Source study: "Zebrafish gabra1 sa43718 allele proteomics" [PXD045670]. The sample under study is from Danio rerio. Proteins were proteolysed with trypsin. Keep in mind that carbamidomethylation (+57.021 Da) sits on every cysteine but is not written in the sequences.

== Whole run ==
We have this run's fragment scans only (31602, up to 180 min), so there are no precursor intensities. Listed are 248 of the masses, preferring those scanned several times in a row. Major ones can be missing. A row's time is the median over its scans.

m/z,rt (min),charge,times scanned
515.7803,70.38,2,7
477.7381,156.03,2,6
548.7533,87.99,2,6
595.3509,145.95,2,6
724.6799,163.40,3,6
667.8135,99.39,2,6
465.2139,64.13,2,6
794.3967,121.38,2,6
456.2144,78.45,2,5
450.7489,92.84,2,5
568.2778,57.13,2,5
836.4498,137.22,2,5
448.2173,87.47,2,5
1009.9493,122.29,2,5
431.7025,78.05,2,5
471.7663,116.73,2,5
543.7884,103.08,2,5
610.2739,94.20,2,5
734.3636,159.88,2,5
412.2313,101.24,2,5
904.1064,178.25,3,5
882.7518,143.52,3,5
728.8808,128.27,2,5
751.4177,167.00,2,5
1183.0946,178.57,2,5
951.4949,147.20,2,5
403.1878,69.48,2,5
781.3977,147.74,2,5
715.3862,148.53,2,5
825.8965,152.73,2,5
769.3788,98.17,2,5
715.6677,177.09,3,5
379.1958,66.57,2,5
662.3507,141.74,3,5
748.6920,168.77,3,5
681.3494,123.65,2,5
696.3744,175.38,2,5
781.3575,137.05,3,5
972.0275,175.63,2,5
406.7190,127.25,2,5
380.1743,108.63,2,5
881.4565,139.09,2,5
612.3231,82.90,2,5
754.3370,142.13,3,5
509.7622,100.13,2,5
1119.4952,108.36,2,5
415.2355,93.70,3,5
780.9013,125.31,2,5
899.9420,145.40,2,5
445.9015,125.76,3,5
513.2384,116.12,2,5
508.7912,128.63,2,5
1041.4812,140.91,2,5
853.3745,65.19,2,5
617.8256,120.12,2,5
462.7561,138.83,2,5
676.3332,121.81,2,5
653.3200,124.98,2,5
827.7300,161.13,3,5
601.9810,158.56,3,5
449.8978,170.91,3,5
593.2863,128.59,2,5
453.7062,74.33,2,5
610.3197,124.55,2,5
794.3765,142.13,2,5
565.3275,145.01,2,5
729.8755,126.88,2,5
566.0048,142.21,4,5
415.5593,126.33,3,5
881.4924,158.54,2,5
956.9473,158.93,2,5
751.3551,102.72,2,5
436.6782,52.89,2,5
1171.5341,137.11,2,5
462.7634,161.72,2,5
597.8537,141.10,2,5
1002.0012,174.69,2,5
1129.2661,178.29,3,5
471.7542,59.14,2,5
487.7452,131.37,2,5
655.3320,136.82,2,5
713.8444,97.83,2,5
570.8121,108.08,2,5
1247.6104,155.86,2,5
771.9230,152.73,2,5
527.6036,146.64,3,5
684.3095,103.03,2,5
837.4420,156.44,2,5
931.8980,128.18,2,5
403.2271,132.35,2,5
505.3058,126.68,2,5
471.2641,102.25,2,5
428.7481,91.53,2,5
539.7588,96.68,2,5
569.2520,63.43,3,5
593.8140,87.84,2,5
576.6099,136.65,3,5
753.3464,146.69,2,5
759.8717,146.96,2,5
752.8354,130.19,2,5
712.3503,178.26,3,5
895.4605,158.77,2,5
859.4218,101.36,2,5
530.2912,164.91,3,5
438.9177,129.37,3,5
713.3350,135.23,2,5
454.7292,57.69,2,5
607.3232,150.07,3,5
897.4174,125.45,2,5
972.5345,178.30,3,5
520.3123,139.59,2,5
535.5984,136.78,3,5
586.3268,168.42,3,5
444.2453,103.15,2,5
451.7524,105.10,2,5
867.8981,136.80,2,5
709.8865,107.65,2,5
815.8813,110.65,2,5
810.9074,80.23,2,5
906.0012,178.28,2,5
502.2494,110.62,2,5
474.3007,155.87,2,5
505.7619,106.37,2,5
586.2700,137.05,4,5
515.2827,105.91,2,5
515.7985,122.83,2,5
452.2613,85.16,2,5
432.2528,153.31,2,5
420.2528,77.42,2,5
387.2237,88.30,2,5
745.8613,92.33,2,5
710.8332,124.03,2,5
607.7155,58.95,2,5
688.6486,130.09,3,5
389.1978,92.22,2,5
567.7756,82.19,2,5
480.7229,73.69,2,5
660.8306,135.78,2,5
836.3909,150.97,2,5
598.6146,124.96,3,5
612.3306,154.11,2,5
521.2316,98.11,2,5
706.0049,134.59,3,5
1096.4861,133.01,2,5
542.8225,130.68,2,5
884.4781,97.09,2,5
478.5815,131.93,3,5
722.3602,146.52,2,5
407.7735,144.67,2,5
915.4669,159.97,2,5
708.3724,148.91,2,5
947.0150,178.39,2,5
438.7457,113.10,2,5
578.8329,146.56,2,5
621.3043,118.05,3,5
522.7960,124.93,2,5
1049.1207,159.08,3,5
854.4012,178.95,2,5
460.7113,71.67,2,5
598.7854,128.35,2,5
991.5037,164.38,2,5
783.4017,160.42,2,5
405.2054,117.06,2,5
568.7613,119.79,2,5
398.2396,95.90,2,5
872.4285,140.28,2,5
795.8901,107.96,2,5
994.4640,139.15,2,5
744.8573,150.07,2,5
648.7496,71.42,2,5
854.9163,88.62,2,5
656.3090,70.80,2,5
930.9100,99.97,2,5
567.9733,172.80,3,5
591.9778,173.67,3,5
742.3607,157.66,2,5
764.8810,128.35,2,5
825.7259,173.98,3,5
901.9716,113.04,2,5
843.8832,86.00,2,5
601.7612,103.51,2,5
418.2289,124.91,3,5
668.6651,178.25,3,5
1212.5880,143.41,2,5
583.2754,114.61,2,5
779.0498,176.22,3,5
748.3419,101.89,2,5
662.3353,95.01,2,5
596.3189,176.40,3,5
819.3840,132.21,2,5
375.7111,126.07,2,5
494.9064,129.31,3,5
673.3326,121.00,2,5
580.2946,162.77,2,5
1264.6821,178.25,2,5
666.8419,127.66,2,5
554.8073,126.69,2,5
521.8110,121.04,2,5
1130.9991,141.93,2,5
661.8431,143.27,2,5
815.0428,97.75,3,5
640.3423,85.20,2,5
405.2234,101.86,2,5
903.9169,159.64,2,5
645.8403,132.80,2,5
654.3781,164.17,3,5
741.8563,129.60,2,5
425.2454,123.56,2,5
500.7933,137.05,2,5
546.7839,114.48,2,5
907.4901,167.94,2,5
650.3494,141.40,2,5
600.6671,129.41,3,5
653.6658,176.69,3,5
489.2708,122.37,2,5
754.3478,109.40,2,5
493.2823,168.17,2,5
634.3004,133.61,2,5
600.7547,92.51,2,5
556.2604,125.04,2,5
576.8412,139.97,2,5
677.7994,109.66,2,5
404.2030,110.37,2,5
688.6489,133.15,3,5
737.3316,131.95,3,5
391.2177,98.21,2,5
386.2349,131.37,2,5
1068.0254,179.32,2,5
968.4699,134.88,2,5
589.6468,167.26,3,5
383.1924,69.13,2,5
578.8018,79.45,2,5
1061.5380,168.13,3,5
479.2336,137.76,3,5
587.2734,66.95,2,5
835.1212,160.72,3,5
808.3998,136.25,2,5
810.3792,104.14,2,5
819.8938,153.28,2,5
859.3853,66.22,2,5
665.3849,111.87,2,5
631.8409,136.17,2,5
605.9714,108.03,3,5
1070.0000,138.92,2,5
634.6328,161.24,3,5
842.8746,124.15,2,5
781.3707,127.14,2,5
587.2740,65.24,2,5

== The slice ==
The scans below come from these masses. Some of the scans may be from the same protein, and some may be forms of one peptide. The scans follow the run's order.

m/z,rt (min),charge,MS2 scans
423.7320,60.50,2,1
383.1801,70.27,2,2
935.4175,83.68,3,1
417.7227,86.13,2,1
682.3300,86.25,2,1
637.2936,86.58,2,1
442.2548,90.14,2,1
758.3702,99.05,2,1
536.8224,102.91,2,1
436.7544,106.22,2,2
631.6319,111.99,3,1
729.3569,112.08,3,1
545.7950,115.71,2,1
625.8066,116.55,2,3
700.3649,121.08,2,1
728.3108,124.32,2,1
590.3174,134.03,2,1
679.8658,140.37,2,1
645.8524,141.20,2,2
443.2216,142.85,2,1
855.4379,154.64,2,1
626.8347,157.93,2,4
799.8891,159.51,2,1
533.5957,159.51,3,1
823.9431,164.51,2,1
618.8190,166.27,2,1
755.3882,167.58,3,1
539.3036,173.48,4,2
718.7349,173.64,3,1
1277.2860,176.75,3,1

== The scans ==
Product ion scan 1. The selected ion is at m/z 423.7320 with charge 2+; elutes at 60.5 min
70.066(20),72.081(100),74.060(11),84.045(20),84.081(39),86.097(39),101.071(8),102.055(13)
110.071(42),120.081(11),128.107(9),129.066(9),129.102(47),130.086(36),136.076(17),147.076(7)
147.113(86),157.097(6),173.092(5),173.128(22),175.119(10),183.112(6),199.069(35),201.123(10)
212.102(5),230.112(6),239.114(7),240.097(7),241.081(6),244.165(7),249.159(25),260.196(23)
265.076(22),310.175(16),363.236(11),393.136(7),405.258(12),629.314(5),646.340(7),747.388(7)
Sequence: VTQEEIK
Match probability: 30%
Other possibilities: KAEEELK 20%
More than one sequence is compatible with the scan.
Peak annotations, taking the likeliest candidate: 72.08 (V immonium), 147.11 (y1), 129.10 (y1-H2O), 86.10 (L/I immonium), 84.08 (K-NH3 immonium), 130.09 (y1-NH3), 260.20 (y2), 173.13 (a2), 84.05 (E-H2O immonium), 102.06 (E immonium), 74.06 (T immonium), 201.12 (b2), 101.07 (Q immonium), 747.39 (y6), 646.34 (y5), 230.11 (int(TQ)), 183.11 (b2-H2O), 212.10 (int(TQ-H2O)), 629.31 (y5-NH3)

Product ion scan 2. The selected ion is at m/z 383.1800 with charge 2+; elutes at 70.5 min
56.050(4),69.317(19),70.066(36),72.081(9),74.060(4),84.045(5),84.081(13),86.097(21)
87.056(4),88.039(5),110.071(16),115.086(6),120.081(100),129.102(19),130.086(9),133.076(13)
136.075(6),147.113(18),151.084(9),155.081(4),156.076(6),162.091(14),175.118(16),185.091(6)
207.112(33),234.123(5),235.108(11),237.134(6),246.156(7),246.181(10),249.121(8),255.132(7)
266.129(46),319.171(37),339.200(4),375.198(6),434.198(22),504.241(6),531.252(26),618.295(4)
Sequence: FSPDGSR
Match probability: 98%
Other possibilities: n/a
Source protein: WD repeat domain 1 (wdr1, Q7ZVQ3)
Peak annotations: 120.08 (F immonium), 266.13 (y5(2+)), 319.17 (y3), 70.07 (P immonium), 207.11 (a2), 531.25 (y5), 434.20 (y4), 175.12 (y1), 235.11 (b2), 185.09 (int(SP)), 88.04 (D immonium)

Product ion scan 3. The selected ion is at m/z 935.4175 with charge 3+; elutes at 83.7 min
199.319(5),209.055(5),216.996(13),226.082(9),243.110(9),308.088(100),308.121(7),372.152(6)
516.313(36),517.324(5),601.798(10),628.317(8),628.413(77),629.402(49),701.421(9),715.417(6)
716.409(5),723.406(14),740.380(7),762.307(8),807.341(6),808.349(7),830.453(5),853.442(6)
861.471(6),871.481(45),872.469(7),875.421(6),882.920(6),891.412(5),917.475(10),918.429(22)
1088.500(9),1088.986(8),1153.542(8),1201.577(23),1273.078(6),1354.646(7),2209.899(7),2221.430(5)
Sequence: NQEEQDAQNTDDSKPVNGESEGERK
Match probability: 60%
Other possibilities: n/a
Source protein: Hepatoma-derived growth factor-related protein 2 (hdgfl2, Q5XXA7), if the peptide is right
Peak annotations: 1201.58 (y11), 226.08 (b2-NH3), 1088.50 (y20(2+)), 243.11 (b2), 372.15 (b3), 891.41 (y8)

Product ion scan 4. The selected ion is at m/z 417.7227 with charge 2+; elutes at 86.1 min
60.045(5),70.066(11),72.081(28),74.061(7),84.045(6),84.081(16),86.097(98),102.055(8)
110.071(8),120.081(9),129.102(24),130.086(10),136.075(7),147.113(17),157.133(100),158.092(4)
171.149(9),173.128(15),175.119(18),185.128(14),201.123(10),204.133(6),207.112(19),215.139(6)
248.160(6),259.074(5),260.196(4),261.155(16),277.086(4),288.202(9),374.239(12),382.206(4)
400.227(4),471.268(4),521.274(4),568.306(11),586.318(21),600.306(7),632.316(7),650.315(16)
Sequence: AIEM[Oxidation]LGGK
Match probability: 99%
Other possibilities: n/a
Source protein: Fumarate hydratase, mitochondrial (fh, Q7SX99)
Peak annotations: 157.13 (a2), 86.10 (L/I immonium), 129.10 (y1-H2O), 586.32 (y6-CH4SO), 147.11 (y1), 650.32 (y6), 261.16 (y3), 84.08 (K-NH3 immonium), 185.13 (b2), 374.24 (y4), 130.09 (y1-NH3), 102.06 (E immonium), 204.13 (y2), 84.05 (E-H2O immonium), 259.07 (int(EM[Oxidation]-H2O)), 521.27 (y5), 382.21 (y7(2+)), 277.09 (int(EM[Oxidation]))

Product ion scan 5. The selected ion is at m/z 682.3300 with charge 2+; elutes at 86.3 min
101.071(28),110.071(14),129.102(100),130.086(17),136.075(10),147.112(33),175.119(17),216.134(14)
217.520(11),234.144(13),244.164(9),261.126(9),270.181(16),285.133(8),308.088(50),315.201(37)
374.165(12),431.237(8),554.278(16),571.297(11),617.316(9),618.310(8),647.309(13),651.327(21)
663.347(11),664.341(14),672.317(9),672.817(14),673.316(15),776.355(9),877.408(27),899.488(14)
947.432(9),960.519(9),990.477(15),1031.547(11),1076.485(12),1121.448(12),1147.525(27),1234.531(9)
Sequence: SSQALTETDGAQR
Match probability: 90%
Other possibilities: n/a
Source protein: Dystonin isoform X1 (dst, A0AC58H3I4)
Peak annotations: 101.07 (Q immonium), 877.41 (y8), 175.12 (y1), 673.32 (p-H2O(2+)), 990.48 (y9), 647.31 (y6), 374.17 (b4), 776.36 (y7), 431.24 (y4)

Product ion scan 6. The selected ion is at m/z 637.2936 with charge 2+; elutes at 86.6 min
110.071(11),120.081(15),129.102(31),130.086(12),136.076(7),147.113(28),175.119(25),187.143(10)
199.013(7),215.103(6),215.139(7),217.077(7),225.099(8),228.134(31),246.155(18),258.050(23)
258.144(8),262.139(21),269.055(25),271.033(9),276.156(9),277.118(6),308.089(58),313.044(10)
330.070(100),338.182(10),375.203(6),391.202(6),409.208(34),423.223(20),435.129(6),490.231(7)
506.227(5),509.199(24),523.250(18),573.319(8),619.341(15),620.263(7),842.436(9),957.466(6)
Sequence: TINDHEEPYR
Match probability: 90%
Other possibilities: n/a
Source protein: Dystonin isoform X1 (dst, A0AC58H3I4)
Peak annotations: 175.12 (y1), 110.07 (H immonium), 338.18 (y2), 187.14 (a2), 215.14 (b2), 136.08 (Y immonium)

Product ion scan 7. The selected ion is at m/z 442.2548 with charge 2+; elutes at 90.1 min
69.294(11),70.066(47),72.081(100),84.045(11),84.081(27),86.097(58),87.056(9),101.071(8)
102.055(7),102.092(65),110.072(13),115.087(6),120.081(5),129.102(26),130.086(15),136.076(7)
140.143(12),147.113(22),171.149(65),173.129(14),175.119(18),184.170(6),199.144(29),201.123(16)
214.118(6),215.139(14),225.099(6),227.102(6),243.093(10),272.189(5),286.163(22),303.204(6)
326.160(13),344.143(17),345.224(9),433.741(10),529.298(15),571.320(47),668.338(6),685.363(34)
Sequence: VVNPEAVR
Match probability: 99%
Other possibilities: n/a
Source protein: glutaminase (glsa, Q1LWI2)
Peak annotations: 72.08 (V immonium), 171.15 (a2), 571.32 (y5), 70.07 (P immonium), 685.36 (y6), 199.14 (b2), 286.16 (y5(2+)), 175.12 (y1), 84.05 (E-H2O immonium), 433.74 (p-NH3(2+)), 345.22 (y3), 87.06 (N immonium), 102.06 (E immonium), 214.12 (int(VN)), 668.34 (y6-NH3), 227.10 (int(PE))

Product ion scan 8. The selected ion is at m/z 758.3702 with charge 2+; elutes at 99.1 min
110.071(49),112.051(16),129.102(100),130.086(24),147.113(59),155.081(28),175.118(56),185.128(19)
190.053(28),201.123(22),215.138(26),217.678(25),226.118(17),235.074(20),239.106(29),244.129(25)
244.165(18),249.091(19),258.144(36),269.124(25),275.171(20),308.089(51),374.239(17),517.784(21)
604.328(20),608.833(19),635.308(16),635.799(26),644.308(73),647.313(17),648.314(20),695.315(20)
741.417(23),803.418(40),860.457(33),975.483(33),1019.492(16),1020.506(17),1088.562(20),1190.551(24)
Sequence: LDPGNSEAQTEVQK
Match probability: 99%
Other possibilities: n/a
Source protein: RNA polymerase II-associated protein 3 isoform X1 (rpap3, A0AC58J5T3)
Peak annotations: 129.10 (y1-H2O), 644.31 (y12(2+)), 147.11 (y1), 803.42 (y7), 258.14 (y2-NH3), 635.80 (y12-NH3(2+)), 269.12 (int(PGN)), 1190.55 (y11), 130.09 (y1-NH3), 201.12 (a2), 275.17 (y2), 604.33 (y5), 374.24 (y3), 635.31 (y12-H2O(2+)), 1019.49 (y9)

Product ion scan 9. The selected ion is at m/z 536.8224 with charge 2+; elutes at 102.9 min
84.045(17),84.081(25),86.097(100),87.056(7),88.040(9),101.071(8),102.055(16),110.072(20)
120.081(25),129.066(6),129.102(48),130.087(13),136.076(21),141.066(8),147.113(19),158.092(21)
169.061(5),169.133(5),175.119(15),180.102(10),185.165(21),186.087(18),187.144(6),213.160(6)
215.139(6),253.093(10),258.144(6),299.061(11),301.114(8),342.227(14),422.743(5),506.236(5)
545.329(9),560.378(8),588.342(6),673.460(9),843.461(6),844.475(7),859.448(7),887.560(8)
Sequence: NADVIATLKK
Match probability: 99%
Other possibilities: n/a
Source protein: Hepatoma-derived growth factor-related protein 2 (hdgfl2, Q5XXA7)
Peak annotations: 86.10 (L/I immonium), 129.10 (y1-H2O), 84.08 (K-NH3 immonium), 158.09 (a2), 147.11 (y1), 186.09 (b2), 130.09 (y1-NH3), 673.46 (y6), 88.04 (D immonium), 301.11 (b3), 560.38 (y5), 887.56 (y8), 87.06 (a1), 169.06 (b2-NH3)

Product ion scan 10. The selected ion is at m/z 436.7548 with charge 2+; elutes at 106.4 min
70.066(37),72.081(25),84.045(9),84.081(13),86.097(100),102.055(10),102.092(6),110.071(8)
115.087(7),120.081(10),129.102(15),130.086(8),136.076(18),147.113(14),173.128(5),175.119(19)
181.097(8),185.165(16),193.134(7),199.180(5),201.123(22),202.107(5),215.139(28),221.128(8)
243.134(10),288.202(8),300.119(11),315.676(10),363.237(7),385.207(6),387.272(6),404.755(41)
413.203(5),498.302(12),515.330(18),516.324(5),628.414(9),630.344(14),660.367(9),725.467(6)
Sequence: M[Oxidation]PIQVIR
Match probability: 99%
Other possibilities: n/a
Source protein: Fumarate hydratase, mitochondrial (fh, Q7SX99)
Peak annotations: 86.10 (L/I immonium), 404.76 (p-CH4SO(2+)), 70.07 (P immonium), 72.08 (V immonium), 175.12 (y1), 515.33 (y4), 498.30 (y4-NH3), 84.05 (Q-NH3 immonium), 628.41 (y5), 181.10 (b2-CH4SO), 288.20 (y2), 363.24 (y6(2+)), 725.47 (y6), 387.27 (y3)

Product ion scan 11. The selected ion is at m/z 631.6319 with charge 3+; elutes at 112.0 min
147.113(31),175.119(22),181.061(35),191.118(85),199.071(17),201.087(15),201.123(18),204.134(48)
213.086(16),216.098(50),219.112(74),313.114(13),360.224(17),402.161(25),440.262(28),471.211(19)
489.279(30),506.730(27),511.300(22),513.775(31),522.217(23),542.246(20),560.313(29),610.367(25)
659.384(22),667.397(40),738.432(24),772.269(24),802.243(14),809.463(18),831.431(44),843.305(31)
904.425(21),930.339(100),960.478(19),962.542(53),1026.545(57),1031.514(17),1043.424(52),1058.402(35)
Sequence: SQSSNDTFPTAM[Oxidation]HIAAAK
Match probability: 90%
Other possibilities: n/a
Source protein: Fumarate hydratase, mitochondrial (fh, Q7SX99)
Peak annotations: 1026.55 (y10), 962.54 (y10-CH4SO), 216.10 (b2), 147.11 (y1), 513.78 (y10(2+)), 610.37 (y6), 201.12 (y2-NH3), 199.07 (b2-NH3), 360.22 (y4)

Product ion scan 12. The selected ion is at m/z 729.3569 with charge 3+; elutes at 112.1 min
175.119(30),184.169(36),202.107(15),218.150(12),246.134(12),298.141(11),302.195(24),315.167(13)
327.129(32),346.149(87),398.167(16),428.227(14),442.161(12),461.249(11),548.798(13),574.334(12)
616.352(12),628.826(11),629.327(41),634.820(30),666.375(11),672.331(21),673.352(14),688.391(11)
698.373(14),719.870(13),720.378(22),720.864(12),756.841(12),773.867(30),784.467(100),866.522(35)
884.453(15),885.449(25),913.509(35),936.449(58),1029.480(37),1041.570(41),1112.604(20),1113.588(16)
Sequence: KGEPLDYDGDRSEHAIVER
Match probability: 90%
Other possibilities: n/a
Source protein: Protein disulfide-isomerase A4 (pdia4, Q1ECX9)
Peak annotations: 936.45 (y16(2+)), 1029.48 (y18(2+)), 773.87 (y13(2+)), 634.82 (y11(2+)), 175.12 (y1), 315.17 (b3), 548.80 (y9(2+)), 298.14 (b3-NH3)
Probable co-eluting peptide: EGSAAQEPIIQSAR, 2+, precursor 728.87. Ions: 461.25 (y4), 574.33 (y5), 784.47 (y7), 913.51 (y8), 1041.57 (y9), 1112.60 (y10)

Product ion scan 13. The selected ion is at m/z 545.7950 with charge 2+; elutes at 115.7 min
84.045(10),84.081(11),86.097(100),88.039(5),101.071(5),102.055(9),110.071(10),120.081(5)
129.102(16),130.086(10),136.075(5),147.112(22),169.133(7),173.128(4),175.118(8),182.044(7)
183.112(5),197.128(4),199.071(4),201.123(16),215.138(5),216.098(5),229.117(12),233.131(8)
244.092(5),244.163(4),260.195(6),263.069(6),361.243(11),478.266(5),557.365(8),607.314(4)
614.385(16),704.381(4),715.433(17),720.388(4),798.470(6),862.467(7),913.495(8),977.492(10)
Sequence: IDM[Oxidation]TGPVTIK
Match probability: 99%
Other possibilities: n/a
Source protein: Heme-binding protein 2 (soul5, A0ACD6B660)
Peak annotations: 86.10 (L/I immonium), 147.11 (y1), 715.43 (y7), 201.12 (a2), 614.39 (y6), 129.10 (y1-H2O), 229.12 (b2), 361.24 (y3), 84.08 (K-NH3 immonium), 977.49 (y9), 130.09 (y1-NH3), 913.50 (y9-CH4SO), 557.37 (y5), 169.13 (int(PV-CO)), 862.47 (y8), 263.07 (int(DM[Oxidation])), 798.47 (y8-CH4SO), 260.20 (y2), 215.14 (int(TI)), 88.04 (D immonium), 197.13 (int(PV))

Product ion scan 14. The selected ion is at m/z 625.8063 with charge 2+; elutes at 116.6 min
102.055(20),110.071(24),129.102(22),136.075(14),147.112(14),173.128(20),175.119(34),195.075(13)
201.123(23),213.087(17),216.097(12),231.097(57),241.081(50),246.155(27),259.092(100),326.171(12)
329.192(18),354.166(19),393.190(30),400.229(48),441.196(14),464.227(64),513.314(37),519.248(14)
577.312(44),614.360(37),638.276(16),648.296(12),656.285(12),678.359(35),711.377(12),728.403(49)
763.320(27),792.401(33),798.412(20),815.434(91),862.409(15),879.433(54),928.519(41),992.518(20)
Sequence: EELSNTLAAM[Oxidation]R
Match probability: 99%
Other possibilities: n/a
Source protein: Large ribosomal subunit protein eL36 (rpl36, Q6Q415)
Peak annotations: 259.09 (b2), 815.43 (y8-CH4SO), 464.23 (y4), 231.10 (a2), 879.43 (y8), 241.08 (b2-H2O), 728.40 (y7-CH4SO), 400.23 (y4-CH4SO), 577.31 (y5), 928.52 (y9-CH4SO), 614.36 (y6-CH4SO), 513.31 (y5-CH4SO), 678.36 (y6), 175.12 (y1), 792.40 (y7), 393.19 (y3), 201.12 (int(LS)), 992.52 (y9), 173.13 (int(LS-CO)), 102.06 (a1), 354.17 (b3-H2O), 329.19 (y3-CH4SO), 862.41 (y8-NH3), 441.20 (b4-H2O), 656.29 (b6-H2O), 216.10 (int(NT))

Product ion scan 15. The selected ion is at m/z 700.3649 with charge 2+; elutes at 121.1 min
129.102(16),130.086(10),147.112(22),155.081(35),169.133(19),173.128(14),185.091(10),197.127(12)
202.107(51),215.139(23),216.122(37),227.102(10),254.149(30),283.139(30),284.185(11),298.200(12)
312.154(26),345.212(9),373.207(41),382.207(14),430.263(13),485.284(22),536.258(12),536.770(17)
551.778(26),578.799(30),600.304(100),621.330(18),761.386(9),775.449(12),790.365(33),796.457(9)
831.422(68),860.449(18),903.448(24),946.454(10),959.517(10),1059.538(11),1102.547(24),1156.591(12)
Sequence: ASPGQVVM[Oxidation]LQPEK
Match probability: 90%
Other possibilities: n/a
Source protein: Protein disulfide-isomerase A4 (pdia4, Q1ECX9)
Peak annotations: 373.21 (y3), 147.11 (y1), 621.33 (y11(2+)), 860.45 (y7), 129.10 (y1-H2O), 959.52 (y8), 130.09 (y1-NH3), 796.46 (y7-CH4SO), 761.39 (y6)

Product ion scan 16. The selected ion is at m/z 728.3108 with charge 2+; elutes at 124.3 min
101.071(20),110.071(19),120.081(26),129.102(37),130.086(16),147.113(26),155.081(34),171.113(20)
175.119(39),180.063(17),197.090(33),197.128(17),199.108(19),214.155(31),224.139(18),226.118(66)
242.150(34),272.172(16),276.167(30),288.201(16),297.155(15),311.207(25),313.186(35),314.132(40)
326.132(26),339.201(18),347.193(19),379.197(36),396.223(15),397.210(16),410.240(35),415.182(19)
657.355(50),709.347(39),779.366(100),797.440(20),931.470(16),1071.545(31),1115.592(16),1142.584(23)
Sequence: NGQDFDPYQDTR
Match probability: 90%
Other possibilities: n/a
Source protein: Neural cell adhesion molecule L1-like protein (chl1b, A0A8M6YZS5)
Peak annotations: 779.37 (y6), 175.12 (y1), 276.17 (y2), 120.08 (F immonium), 101.07 (Q immonium)

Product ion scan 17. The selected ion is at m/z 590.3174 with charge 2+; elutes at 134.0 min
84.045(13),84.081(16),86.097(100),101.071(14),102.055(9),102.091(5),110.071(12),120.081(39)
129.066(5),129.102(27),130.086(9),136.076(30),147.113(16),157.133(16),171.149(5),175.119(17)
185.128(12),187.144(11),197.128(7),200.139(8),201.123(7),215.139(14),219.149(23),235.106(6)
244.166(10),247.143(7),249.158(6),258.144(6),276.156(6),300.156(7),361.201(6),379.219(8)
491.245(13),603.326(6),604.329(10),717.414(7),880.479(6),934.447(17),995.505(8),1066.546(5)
Sequence: IADYLISQEK
Match probability: 99%
Other possibilities: n/a
Source protein: Astrotactin-1 isoform X1 (astn1, A0A8M1RIG4)
Peak annotations: 86.10 (L/I immonium), 136.08 (Y immonium), 129.10 (y1-H2O), 147.11 (y1), 84.08 (K-NH3 immonium), 157.13 (a2), 101.07 (Q immonium), 491.25 (y4), 84.05 (E-H2O immonium), 185.13 (b2), 604.33 (y5), 130.09 (y1-NH3), 102.06 (E immonium), 995.51 (y8), 201.12 (int(IS)), 717.41 (y6), 300.16 (b3), 258.14 (y2-H2O), 880.48 (y7), 276.16 (y2), 1066.55 (y9)

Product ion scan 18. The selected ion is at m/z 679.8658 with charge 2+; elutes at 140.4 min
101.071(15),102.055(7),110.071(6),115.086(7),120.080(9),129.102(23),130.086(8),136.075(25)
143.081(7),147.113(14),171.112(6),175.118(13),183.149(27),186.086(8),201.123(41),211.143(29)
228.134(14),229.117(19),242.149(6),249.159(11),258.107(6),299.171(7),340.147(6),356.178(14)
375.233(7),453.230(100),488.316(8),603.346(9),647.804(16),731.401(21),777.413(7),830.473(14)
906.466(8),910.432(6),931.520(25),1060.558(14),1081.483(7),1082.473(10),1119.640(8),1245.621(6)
Sequence: IGQETVQDIVTR
Match probability: 99%
Other possibilities: n/a
Source protein: Mediator of RNA polymerase II transcription subunit 30 (zgc:114119, Q4V8V8)
Peak annotations: 931.52 (y8), 731.40 (y6), 101.07 (Q immonium), 830.47 (y7), 1060.56 (y9), 175.12 (y1), 603.35 (y5), 488.32 (y4), 102.06 (E immonium), 375.23 (y3), 299.17 (b3), 171.11 (b2)

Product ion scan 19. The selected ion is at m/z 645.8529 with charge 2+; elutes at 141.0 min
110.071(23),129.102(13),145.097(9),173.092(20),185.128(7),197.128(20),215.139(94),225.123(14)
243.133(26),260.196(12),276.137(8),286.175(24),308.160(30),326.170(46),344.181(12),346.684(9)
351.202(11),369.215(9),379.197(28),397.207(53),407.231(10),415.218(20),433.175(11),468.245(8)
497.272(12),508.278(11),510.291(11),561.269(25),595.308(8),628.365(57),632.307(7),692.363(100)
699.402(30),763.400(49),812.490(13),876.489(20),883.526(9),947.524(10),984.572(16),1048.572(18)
Sequence: TALEVEMKELK
Match probability: 55%
Other possibilities: n/a
Source protein: Uncharacterized protein si:ch211-250g4.3 (si:ch211-250g4.3, A0A8N7T6X5), if the peptide is right
Peak annotations: 397.21 (b4-H2O), 286.18 (b3), 876.49 (y7), 173.09 (b2), 415.22 (b4), 129.10 (y1-H2O), 260.20 (y2), 145.10 (a2)

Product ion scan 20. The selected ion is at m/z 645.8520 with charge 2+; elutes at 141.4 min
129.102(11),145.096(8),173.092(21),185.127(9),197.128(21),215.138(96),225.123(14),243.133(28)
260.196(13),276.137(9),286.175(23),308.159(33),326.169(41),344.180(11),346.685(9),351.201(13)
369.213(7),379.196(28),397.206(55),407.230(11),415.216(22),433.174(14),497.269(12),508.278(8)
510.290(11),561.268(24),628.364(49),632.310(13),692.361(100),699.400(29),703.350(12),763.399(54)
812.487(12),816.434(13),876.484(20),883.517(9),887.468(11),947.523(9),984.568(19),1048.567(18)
Sequence: TALEVEMKELK
Match probability: 50%
Other possibilities: n/a
Source protein: Uncharacterized protein si:ch211-250g4.3 (si:ch211-250g4.3, A0A8N7T6X5), if the peptide is right
Peak annotations: 397.21 (b4-H2O), 286.18 (b3), 415.22 (b4), 173.09 (b2), 876.48 (y7), 260.20 (y2), 129.10 (y1-H2O), 145.10 (a2)

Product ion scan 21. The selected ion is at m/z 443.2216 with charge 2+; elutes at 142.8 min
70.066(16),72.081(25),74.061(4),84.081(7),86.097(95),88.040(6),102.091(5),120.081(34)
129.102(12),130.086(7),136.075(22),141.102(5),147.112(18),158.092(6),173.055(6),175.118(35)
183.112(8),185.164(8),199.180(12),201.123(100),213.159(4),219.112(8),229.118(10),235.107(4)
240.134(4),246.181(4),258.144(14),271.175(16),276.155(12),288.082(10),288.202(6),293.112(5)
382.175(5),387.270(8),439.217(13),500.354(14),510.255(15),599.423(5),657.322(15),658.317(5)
Sequence: DLFAYEK
Match probability: 99%
Other possibilities: n/a
Source protein: Hepatoma-derived growth factor-related protein 2 (hdgfl2, Q5XXA7)
Peak annotations: 201.12 (a2), 86.10 (L/I immonium), 120.08 (F immonium), 136.08 (Y immonium), 147.11 (y1), 657.32 (y5), 510.26 (y4), 258.14 (y2-H2O), 439.22 (y3), 129.10 (y1-H2O), 276.16 (y2), 229.12 (b2), 219.11 (int(FA)), 130.09 (y1-NH3), 84.08 (K-NH3 immonium), 88.04 (a1), 382.18 (int(FAY)), 293.11 (int(YE)), 235.11 (int(AY))
Probable co-eluting peptide: DGDVLVLR, 2+, precursor 443.75. Ions: 173.06 (b2), 175.12 (y1), 288.08 (b3), 288.20 (y2), 387.27 (y3), 500.35 (y4), 599.42 (y5)

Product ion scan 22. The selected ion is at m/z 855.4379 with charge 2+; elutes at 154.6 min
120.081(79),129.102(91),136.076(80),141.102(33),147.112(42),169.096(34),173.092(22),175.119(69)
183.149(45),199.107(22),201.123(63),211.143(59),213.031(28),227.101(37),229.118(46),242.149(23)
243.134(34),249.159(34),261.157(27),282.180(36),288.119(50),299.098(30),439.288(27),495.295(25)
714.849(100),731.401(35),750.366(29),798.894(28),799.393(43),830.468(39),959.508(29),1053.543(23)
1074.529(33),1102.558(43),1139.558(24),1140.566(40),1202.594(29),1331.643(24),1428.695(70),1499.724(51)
Sequence: IPAPEQDEVLQSIDR
Match probability: 99%
Other possibilities: n/a
Source protein: NCK-interacting protein with SH3 domain (nckipsd, A0AB13A8I5)
Peak annotations: 714.85 (y12(2+)), 1428.70 (y12), 175.12 (y1), 201.12 (int(SI)), 211.14 (b2), 1499.72 (y13), 229.12 (int(EV)), 183.15 (a2), 799.39 (y14(2+) 13C), 830.47 (y7), 227.10 (int(PE)), 282.18 (b3), 731.40 (y6), 169.10 (int(PA)), 141.10 (int(PA-CO)), 1074.53 (y9), 1202.59 (y10), 750.37 (y13(2+)), 959.51 (y8), 798.89 (y14(2+)), 1331.64 (y11), 242.15 (int(LQ)), 199.11 (int(PE-CO))

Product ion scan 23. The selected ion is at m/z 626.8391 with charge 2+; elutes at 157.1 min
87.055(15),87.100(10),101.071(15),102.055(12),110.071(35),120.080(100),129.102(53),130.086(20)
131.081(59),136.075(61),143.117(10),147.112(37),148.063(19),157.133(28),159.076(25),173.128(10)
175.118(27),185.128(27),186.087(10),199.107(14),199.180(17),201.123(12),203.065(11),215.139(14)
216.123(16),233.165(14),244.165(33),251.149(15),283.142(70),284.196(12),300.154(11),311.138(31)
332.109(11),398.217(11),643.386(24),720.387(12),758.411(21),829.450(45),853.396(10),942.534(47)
Sequence: FYLADQLVQR
Match probability: 99%
Other possibilities: n/a
Source protein: Dystonin isoform X1 (dst, A0AC58H3I4)
Peak annotations: 120.08 (F immonium), 283.14 (a2), 136.08 (Y immonium), 942.53 (y8), 829.45 (y7), 311.14 (b2), 157.13 (int(LA-CO)), 185.13 (int(LA)), 175.12 (y1), 643.39 (y5), 758.41 (y6), 101.07 (Q immonium), 300.15 (int(LAD))

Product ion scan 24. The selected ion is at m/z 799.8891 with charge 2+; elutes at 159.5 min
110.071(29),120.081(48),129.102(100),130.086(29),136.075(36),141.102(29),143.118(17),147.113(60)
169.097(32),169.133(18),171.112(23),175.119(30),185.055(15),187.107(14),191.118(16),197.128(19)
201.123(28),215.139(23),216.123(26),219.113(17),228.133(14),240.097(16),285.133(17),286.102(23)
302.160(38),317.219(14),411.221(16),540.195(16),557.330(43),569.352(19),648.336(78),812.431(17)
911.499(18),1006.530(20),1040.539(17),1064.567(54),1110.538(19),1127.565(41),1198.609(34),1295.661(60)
Sequence: DSTPASEVQDFFKK
Match probability: 99%
Other possibilities: n/a
Source protein: Protein disulfide-isomerase A4 (pdia4, Q1ECX9)
Peak annotations: 129.10 (y1-H2O), 648.34 (y11(2+)), 1295.66 (y11), 147.11 (y1), 120.08 (F immonium), 1127.57 (y9), 1198.61 (y10), 169.10 (int(PA)), 141.10 (int(PA-CO)), 130.09 (y1-NH3), 286.10 (b3-H2O), 1110.54 (y9-NH3), 911.50 (y7), 812.43 (y6), 1040.54 (y8), 185.06 (b2-H2O), 228.13 (int(VQ))

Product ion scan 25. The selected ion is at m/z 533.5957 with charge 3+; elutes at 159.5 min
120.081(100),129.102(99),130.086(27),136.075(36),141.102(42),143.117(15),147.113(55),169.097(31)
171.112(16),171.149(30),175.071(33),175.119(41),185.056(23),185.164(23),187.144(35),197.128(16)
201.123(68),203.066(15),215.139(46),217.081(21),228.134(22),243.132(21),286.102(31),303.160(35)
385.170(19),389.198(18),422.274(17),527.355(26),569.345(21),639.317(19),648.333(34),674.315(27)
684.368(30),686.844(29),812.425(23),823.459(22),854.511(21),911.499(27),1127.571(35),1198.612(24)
Same neutral mass as scan 24, in a different charge state and at about the same time. Recurring here: that scan's y1, y6, y7, y9, y10 and y11(2+).
Sequence: DSTPASEVQDFFKK
Match probability: 99%
Other possibilities: n/a
Source protein: Protein disulfide-isomerase A4 (pdia4, Q1ECX9)
Peak annotations: 120.08 (F immonium), 129.10 (y1-H2O), 147.11 (y1), 141.10 (int(PA-CO)), 1127.57 (y9), 648.33 (y11(2+)), 175.07 (a2), 169.10 (int(PA)), 286.10 (b3-H2O), 684.37 (y5), 130.09 (y1-NH3), 911.50 (y7), 1198.61 (y10), 812.43 (y6), 185.06 (b2-H2O), 228.13 (int(VQ)), 217.08 (int(SE)), 569.35 (y4), 385.17 (int(PASE)), 639.32 (y11-H2O(2+)), 422.27 (y3), 203.07 (b2)

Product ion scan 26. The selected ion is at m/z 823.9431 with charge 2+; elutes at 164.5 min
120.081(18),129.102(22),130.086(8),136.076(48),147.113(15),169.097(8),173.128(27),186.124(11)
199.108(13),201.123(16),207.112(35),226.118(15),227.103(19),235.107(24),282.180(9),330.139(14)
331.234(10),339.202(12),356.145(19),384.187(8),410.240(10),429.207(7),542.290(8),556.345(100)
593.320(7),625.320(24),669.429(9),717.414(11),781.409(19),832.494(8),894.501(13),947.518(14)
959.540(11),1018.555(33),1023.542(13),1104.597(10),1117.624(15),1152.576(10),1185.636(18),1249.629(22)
Sequence: SLSGGQVADYIPQLAK
Match probability: 99%
Other possibilities: n/a
Source protein: glutaminase (glsa, Q1LWI2)
Peak annotations: 556.35 (y5), 136.08 (Y immonium), 1018.56 (y9), 173.13 (a2), 129.10 (y1-H2O), 201.12 (b2), 147.11 (y1), 1117.62 (y10), 226.12 (int(PQ)), 947.52 (y8), 330.14 (int(SGGQ)), 339.20 (int(IPQ)), 410.24 (int(PQLA)), 331.23 (y3), 669.43 (y6), 832.49 (y7), 384.19 (b5-H2O), 130.09 (y1-NH3)
Probable co-eluting peptide: SFYPEEISSM[Oxidation]VLTK, 2+, precursor 823.90. Ions: 235.11 (b2), 781.41 (y7), 894.50 (y8), 1023.54 (y9), 1152.58 (y10), 1249.63 (y11)

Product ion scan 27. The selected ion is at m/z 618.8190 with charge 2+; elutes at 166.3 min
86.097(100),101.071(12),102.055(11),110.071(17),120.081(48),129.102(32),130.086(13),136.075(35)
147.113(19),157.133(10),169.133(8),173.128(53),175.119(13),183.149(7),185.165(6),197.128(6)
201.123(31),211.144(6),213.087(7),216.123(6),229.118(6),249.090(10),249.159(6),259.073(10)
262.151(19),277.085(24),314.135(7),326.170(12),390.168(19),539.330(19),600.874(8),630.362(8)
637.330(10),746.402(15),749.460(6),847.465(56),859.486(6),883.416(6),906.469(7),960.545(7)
Sequence: M[Oxidation]ELPILFDSR
Match probability: 99%
Other possibilities: n/a
Source protein: Bridging integrator 2a isoform X1 (bin2a, A0AC58IJR4)
Peak annotations: 86.10 (L/I immonium), 847.47 (y7), 120.08 (F immonium), 277.09 (b2), 262.15 (y2), 390.17 (b3), 175.12 (y1), 326.17 (b3-CH4SO), 102.06 (E immonium), 637.33 (y5), 249.09 (a2), 259.07 (b2-H2O), 183.15 (int(LP-CO)), 960.55 (y8), 213.09 (b2-CH4SO), 211.14 (int(LP))

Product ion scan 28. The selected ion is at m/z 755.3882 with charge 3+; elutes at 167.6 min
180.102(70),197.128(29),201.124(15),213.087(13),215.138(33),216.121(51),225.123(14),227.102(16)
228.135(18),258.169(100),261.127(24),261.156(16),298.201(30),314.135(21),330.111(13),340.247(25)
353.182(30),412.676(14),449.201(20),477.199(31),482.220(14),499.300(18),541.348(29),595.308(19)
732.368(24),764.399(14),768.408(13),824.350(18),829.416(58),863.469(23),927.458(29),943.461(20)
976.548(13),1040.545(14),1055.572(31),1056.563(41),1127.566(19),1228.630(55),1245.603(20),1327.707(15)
Sequence: LM[Oxidation]SESLM[Oxidation]LVTALNPHIGYDK
Match probability: 90%
Other possibilities: n/a
Source protein: Fumarate hydratase, mitochondrial (fh, Q7SX99)
Peak annotations: 829.42 (y7), 1228.63 (y11), 477.20 (b4), 197.13 (b2-CH4SO), 732.37 (y6), 261.13 (b2), 943.46 (y8), 449.20 (int(IGYD)), 1127.57 (y10), 595.31 (y5), 824.35 (b7), 1327.71 (y12), 482.22 (y4)

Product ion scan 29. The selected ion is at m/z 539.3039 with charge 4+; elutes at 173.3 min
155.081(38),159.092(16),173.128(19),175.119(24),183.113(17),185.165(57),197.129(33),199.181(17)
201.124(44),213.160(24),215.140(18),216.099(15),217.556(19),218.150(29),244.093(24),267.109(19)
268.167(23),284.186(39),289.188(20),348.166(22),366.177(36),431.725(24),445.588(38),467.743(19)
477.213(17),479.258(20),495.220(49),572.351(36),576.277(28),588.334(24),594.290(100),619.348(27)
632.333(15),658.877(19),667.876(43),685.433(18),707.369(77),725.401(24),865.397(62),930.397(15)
Sequence: EVHEVLLPGLQTLHDALAAK
Match probability: 99%
Other possibilities: n/a
Source protein: Fumarate hydratase, mitochondrial (fh, Q7SX99)
Peak annotations: 594.29 (b5), 707.37 (b6), 185.17 (int(VL-CO)), 495.22 (b4), 201.12 (a2), 667.88 (y13(2+)), 155.08 (int(PG)), 445.59 (y13(3+)), 366.18 (b3), 197.13 (int(TL-H2O)), 218.15 (y2), 576.28 (b5-H2O), 619.35 (y12(2+)), 588.33 (y6), 725.40 (y7), 213.16 (int(VL)), 268.17 (int(LPG)), 348.17 (b3-H2O), 289.19 (y3), 267.11 (int(HE)), 215.14 (int(TL)), 477.21 (b4-H2O)

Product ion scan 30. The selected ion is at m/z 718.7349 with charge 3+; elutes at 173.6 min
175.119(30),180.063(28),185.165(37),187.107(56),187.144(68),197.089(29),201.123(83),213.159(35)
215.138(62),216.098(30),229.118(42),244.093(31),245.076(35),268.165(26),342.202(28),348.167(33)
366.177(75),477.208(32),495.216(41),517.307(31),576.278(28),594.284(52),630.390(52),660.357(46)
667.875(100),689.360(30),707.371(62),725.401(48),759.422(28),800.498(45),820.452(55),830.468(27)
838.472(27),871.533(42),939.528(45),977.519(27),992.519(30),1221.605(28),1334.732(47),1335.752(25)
Same neutral mass as scan 29, in a different charge state and at about the same time. Shared peaks include that scan's b3, b4, b5, b6, y7 and y13(2+).
Sequence: EVHEVLLPGLQTLHDALAAK
Match probability: 90%
Other possibilities: n/a
Source protein: Fumarate hydratase, mitochondrial (fh, Q7SX99)
Peak annotations: 667.88 (y13(2+)), 201.12 (a2), 366.18 (b3), 187.14 (int(TL-CO)), 215.14 (int(TL)), 707.37 (b6), 820.45 (b7), 594.28 (b5), 725.40 (y7), 1334.73 (y13), 939.53 (y9), 229.12 (b2), 495.22 (b4), 185.17 (int(VL-CO)), 213.16 (int(VL)), 348.17 (b3-H2O), 477.21 (b4-H2O), 689.36 (b6-H2O), 576.28 (b5-H2O), 342.20 (int(EVL)), 838.47 (y8), 268.17 (int(LPG))

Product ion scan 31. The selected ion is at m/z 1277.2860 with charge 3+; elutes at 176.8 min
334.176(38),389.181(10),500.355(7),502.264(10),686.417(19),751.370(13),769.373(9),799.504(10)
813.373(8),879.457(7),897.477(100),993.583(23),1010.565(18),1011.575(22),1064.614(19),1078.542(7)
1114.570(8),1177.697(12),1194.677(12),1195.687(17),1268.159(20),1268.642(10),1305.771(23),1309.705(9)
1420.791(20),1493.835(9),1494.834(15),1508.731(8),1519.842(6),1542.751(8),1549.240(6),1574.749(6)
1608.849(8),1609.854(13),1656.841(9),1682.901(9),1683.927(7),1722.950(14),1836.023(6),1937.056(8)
Sequence: GYLVSVDGYM[Oxidation]NM[Oxidation]QLANTEEYVDGALAGHLGEVLIR
Match probability: 90%
Other possibilities: n/a
Source protein: Small nuclear ribonucleoprotein F (snrpf, Q6DRC1)
Peak annotations: 897.48 (y17-H2O(2+)), 334.18 (b3), 1305.77 (y13), 993.58 (y9), 1420.79 (y14), 1064.61 (y10), 686.42 (y6), 1177.70 (y11), 799.50 (y7), 502.26 (b5-H2O), 1682.90 (y16), 1078.54 (y20(2+)), 500.36 (y4), 1519.84 (y15)

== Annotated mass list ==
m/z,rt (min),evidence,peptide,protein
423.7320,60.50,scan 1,VTQEEIK (only a guess),-
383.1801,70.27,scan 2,FSPDGSR,wdr1
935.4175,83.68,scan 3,NQEEQDAQNTDDSKPVNGESEGERK (uncertain),"hdgfl2, if the peptide is right"
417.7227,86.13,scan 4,AIEM[Oxidation]LGGK,fh
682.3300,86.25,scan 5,SSQALTETDGAQR,dst
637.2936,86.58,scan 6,TINDHEEPYR,dst
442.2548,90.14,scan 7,VVNPEAVR,glsa
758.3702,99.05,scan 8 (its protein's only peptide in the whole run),LDPGNSEAQTEVQK,rpap3 (rests on one peptide)
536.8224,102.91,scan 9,NADVIATLKK,hdgfl2
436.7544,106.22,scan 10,M[Oxidation]PIQVIR,fh
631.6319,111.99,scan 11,SQSSNDTFPTAM[Oxidation]HIAAAK,fh
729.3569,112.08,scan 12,KGEPLDYDGDRSEHAIVER,pdia4
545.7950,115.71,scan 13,IDM[Oxidation]TGPVTIK,soul5
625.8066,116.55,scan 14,EELSNTLAAM[Oxidation]R,rpl36
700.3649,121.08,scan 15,ASPGQVVM[Oxidation]LQPEK,pdia4
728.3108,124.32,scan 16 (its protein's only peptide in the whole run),NGQDFDPYQDTR,chl1b (rests on one peptide)
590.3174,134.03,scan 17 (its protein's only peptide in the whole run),IADYLISQEK,astn1 (rests on one peptide)
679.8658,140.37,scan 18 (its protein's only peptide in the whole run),IGQETVQDIVTR,Mediator of RNA polymerase II transcription subunit 30 (Q4V8V8) (rests on one peptide)
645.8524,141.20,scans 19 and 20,TALEVEMKELK (uncertain),"si:ch211-250g4.3, if the peptide is right"
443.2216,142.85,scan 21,DLFAYEK,hdgfl2
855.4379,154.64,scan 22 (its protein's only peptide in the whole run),IPAPEQDEVLQSIDR,nckipsd (rests on one peptide)
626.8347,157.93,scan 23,FYLADQLVQR,dst
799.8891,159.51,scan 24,DSTPASEVQDFFKK,pdia4
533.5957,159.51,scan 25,DSTPASEVQDFFKK,pdia4
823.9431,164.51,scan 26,SLSGGQVADYIPQLAK,glsa
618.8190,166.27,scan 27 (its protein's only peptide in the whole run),M[Oxidation]ELPILFDSR,bin2a (rests on one peptide)
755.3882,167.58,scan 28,LM[Oxidation]SESLM[Oxidation]LVTALNPHIGYDK,fh
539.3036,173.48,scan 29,EVHEVLLPGLQTLHDALAAK,fh
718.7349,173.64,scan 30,EVHEVLLPGLQTLHDALAAK,fh
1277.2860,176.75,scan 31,GYLVSVDGYM[Oxidation]NM[Oxidation]QLANTEEYVDGALAGHLGEVLIR,snrpf

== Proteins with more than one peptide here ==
- Scans 4, 10, 11, 28, 29 and 30: 5 peptides of Fumarate hydratase, mitochondrial (fh, Q7SX99). These scans cover residues 87-93, 160-167, 183-220 and 447-466 of its 509 residues.
- Scans 5, 6 and 23: 3 peptides of Dystonin isoform X1 (dst, A0AC58H3I4). These scans cover residues 639-648, 4873-4885 and 5480-5489 of its 8238 residues.
- Scans 7 and 26: 2 peptides of glutaminase (glsa, Q1LWI2). These scans cover residues 163-178 and 370-377 of its 591 residues.
- Scans 9 and 21: 2 peptides of Hepatoma-derived growth factor-related protein 2 (hdgfl2, Q5XXA7). These scans cover residues 57-63 and 523-532 of its 662 residues. Scan 3 may belong here too.
- Scans 12, 15, 24 and 25: 3 peptides of Protein disulfide-isomerase A4 (pdia4, Q1ECX9). These scans cover residues 142-160, 347-359 and 375-388 of its 642 residues.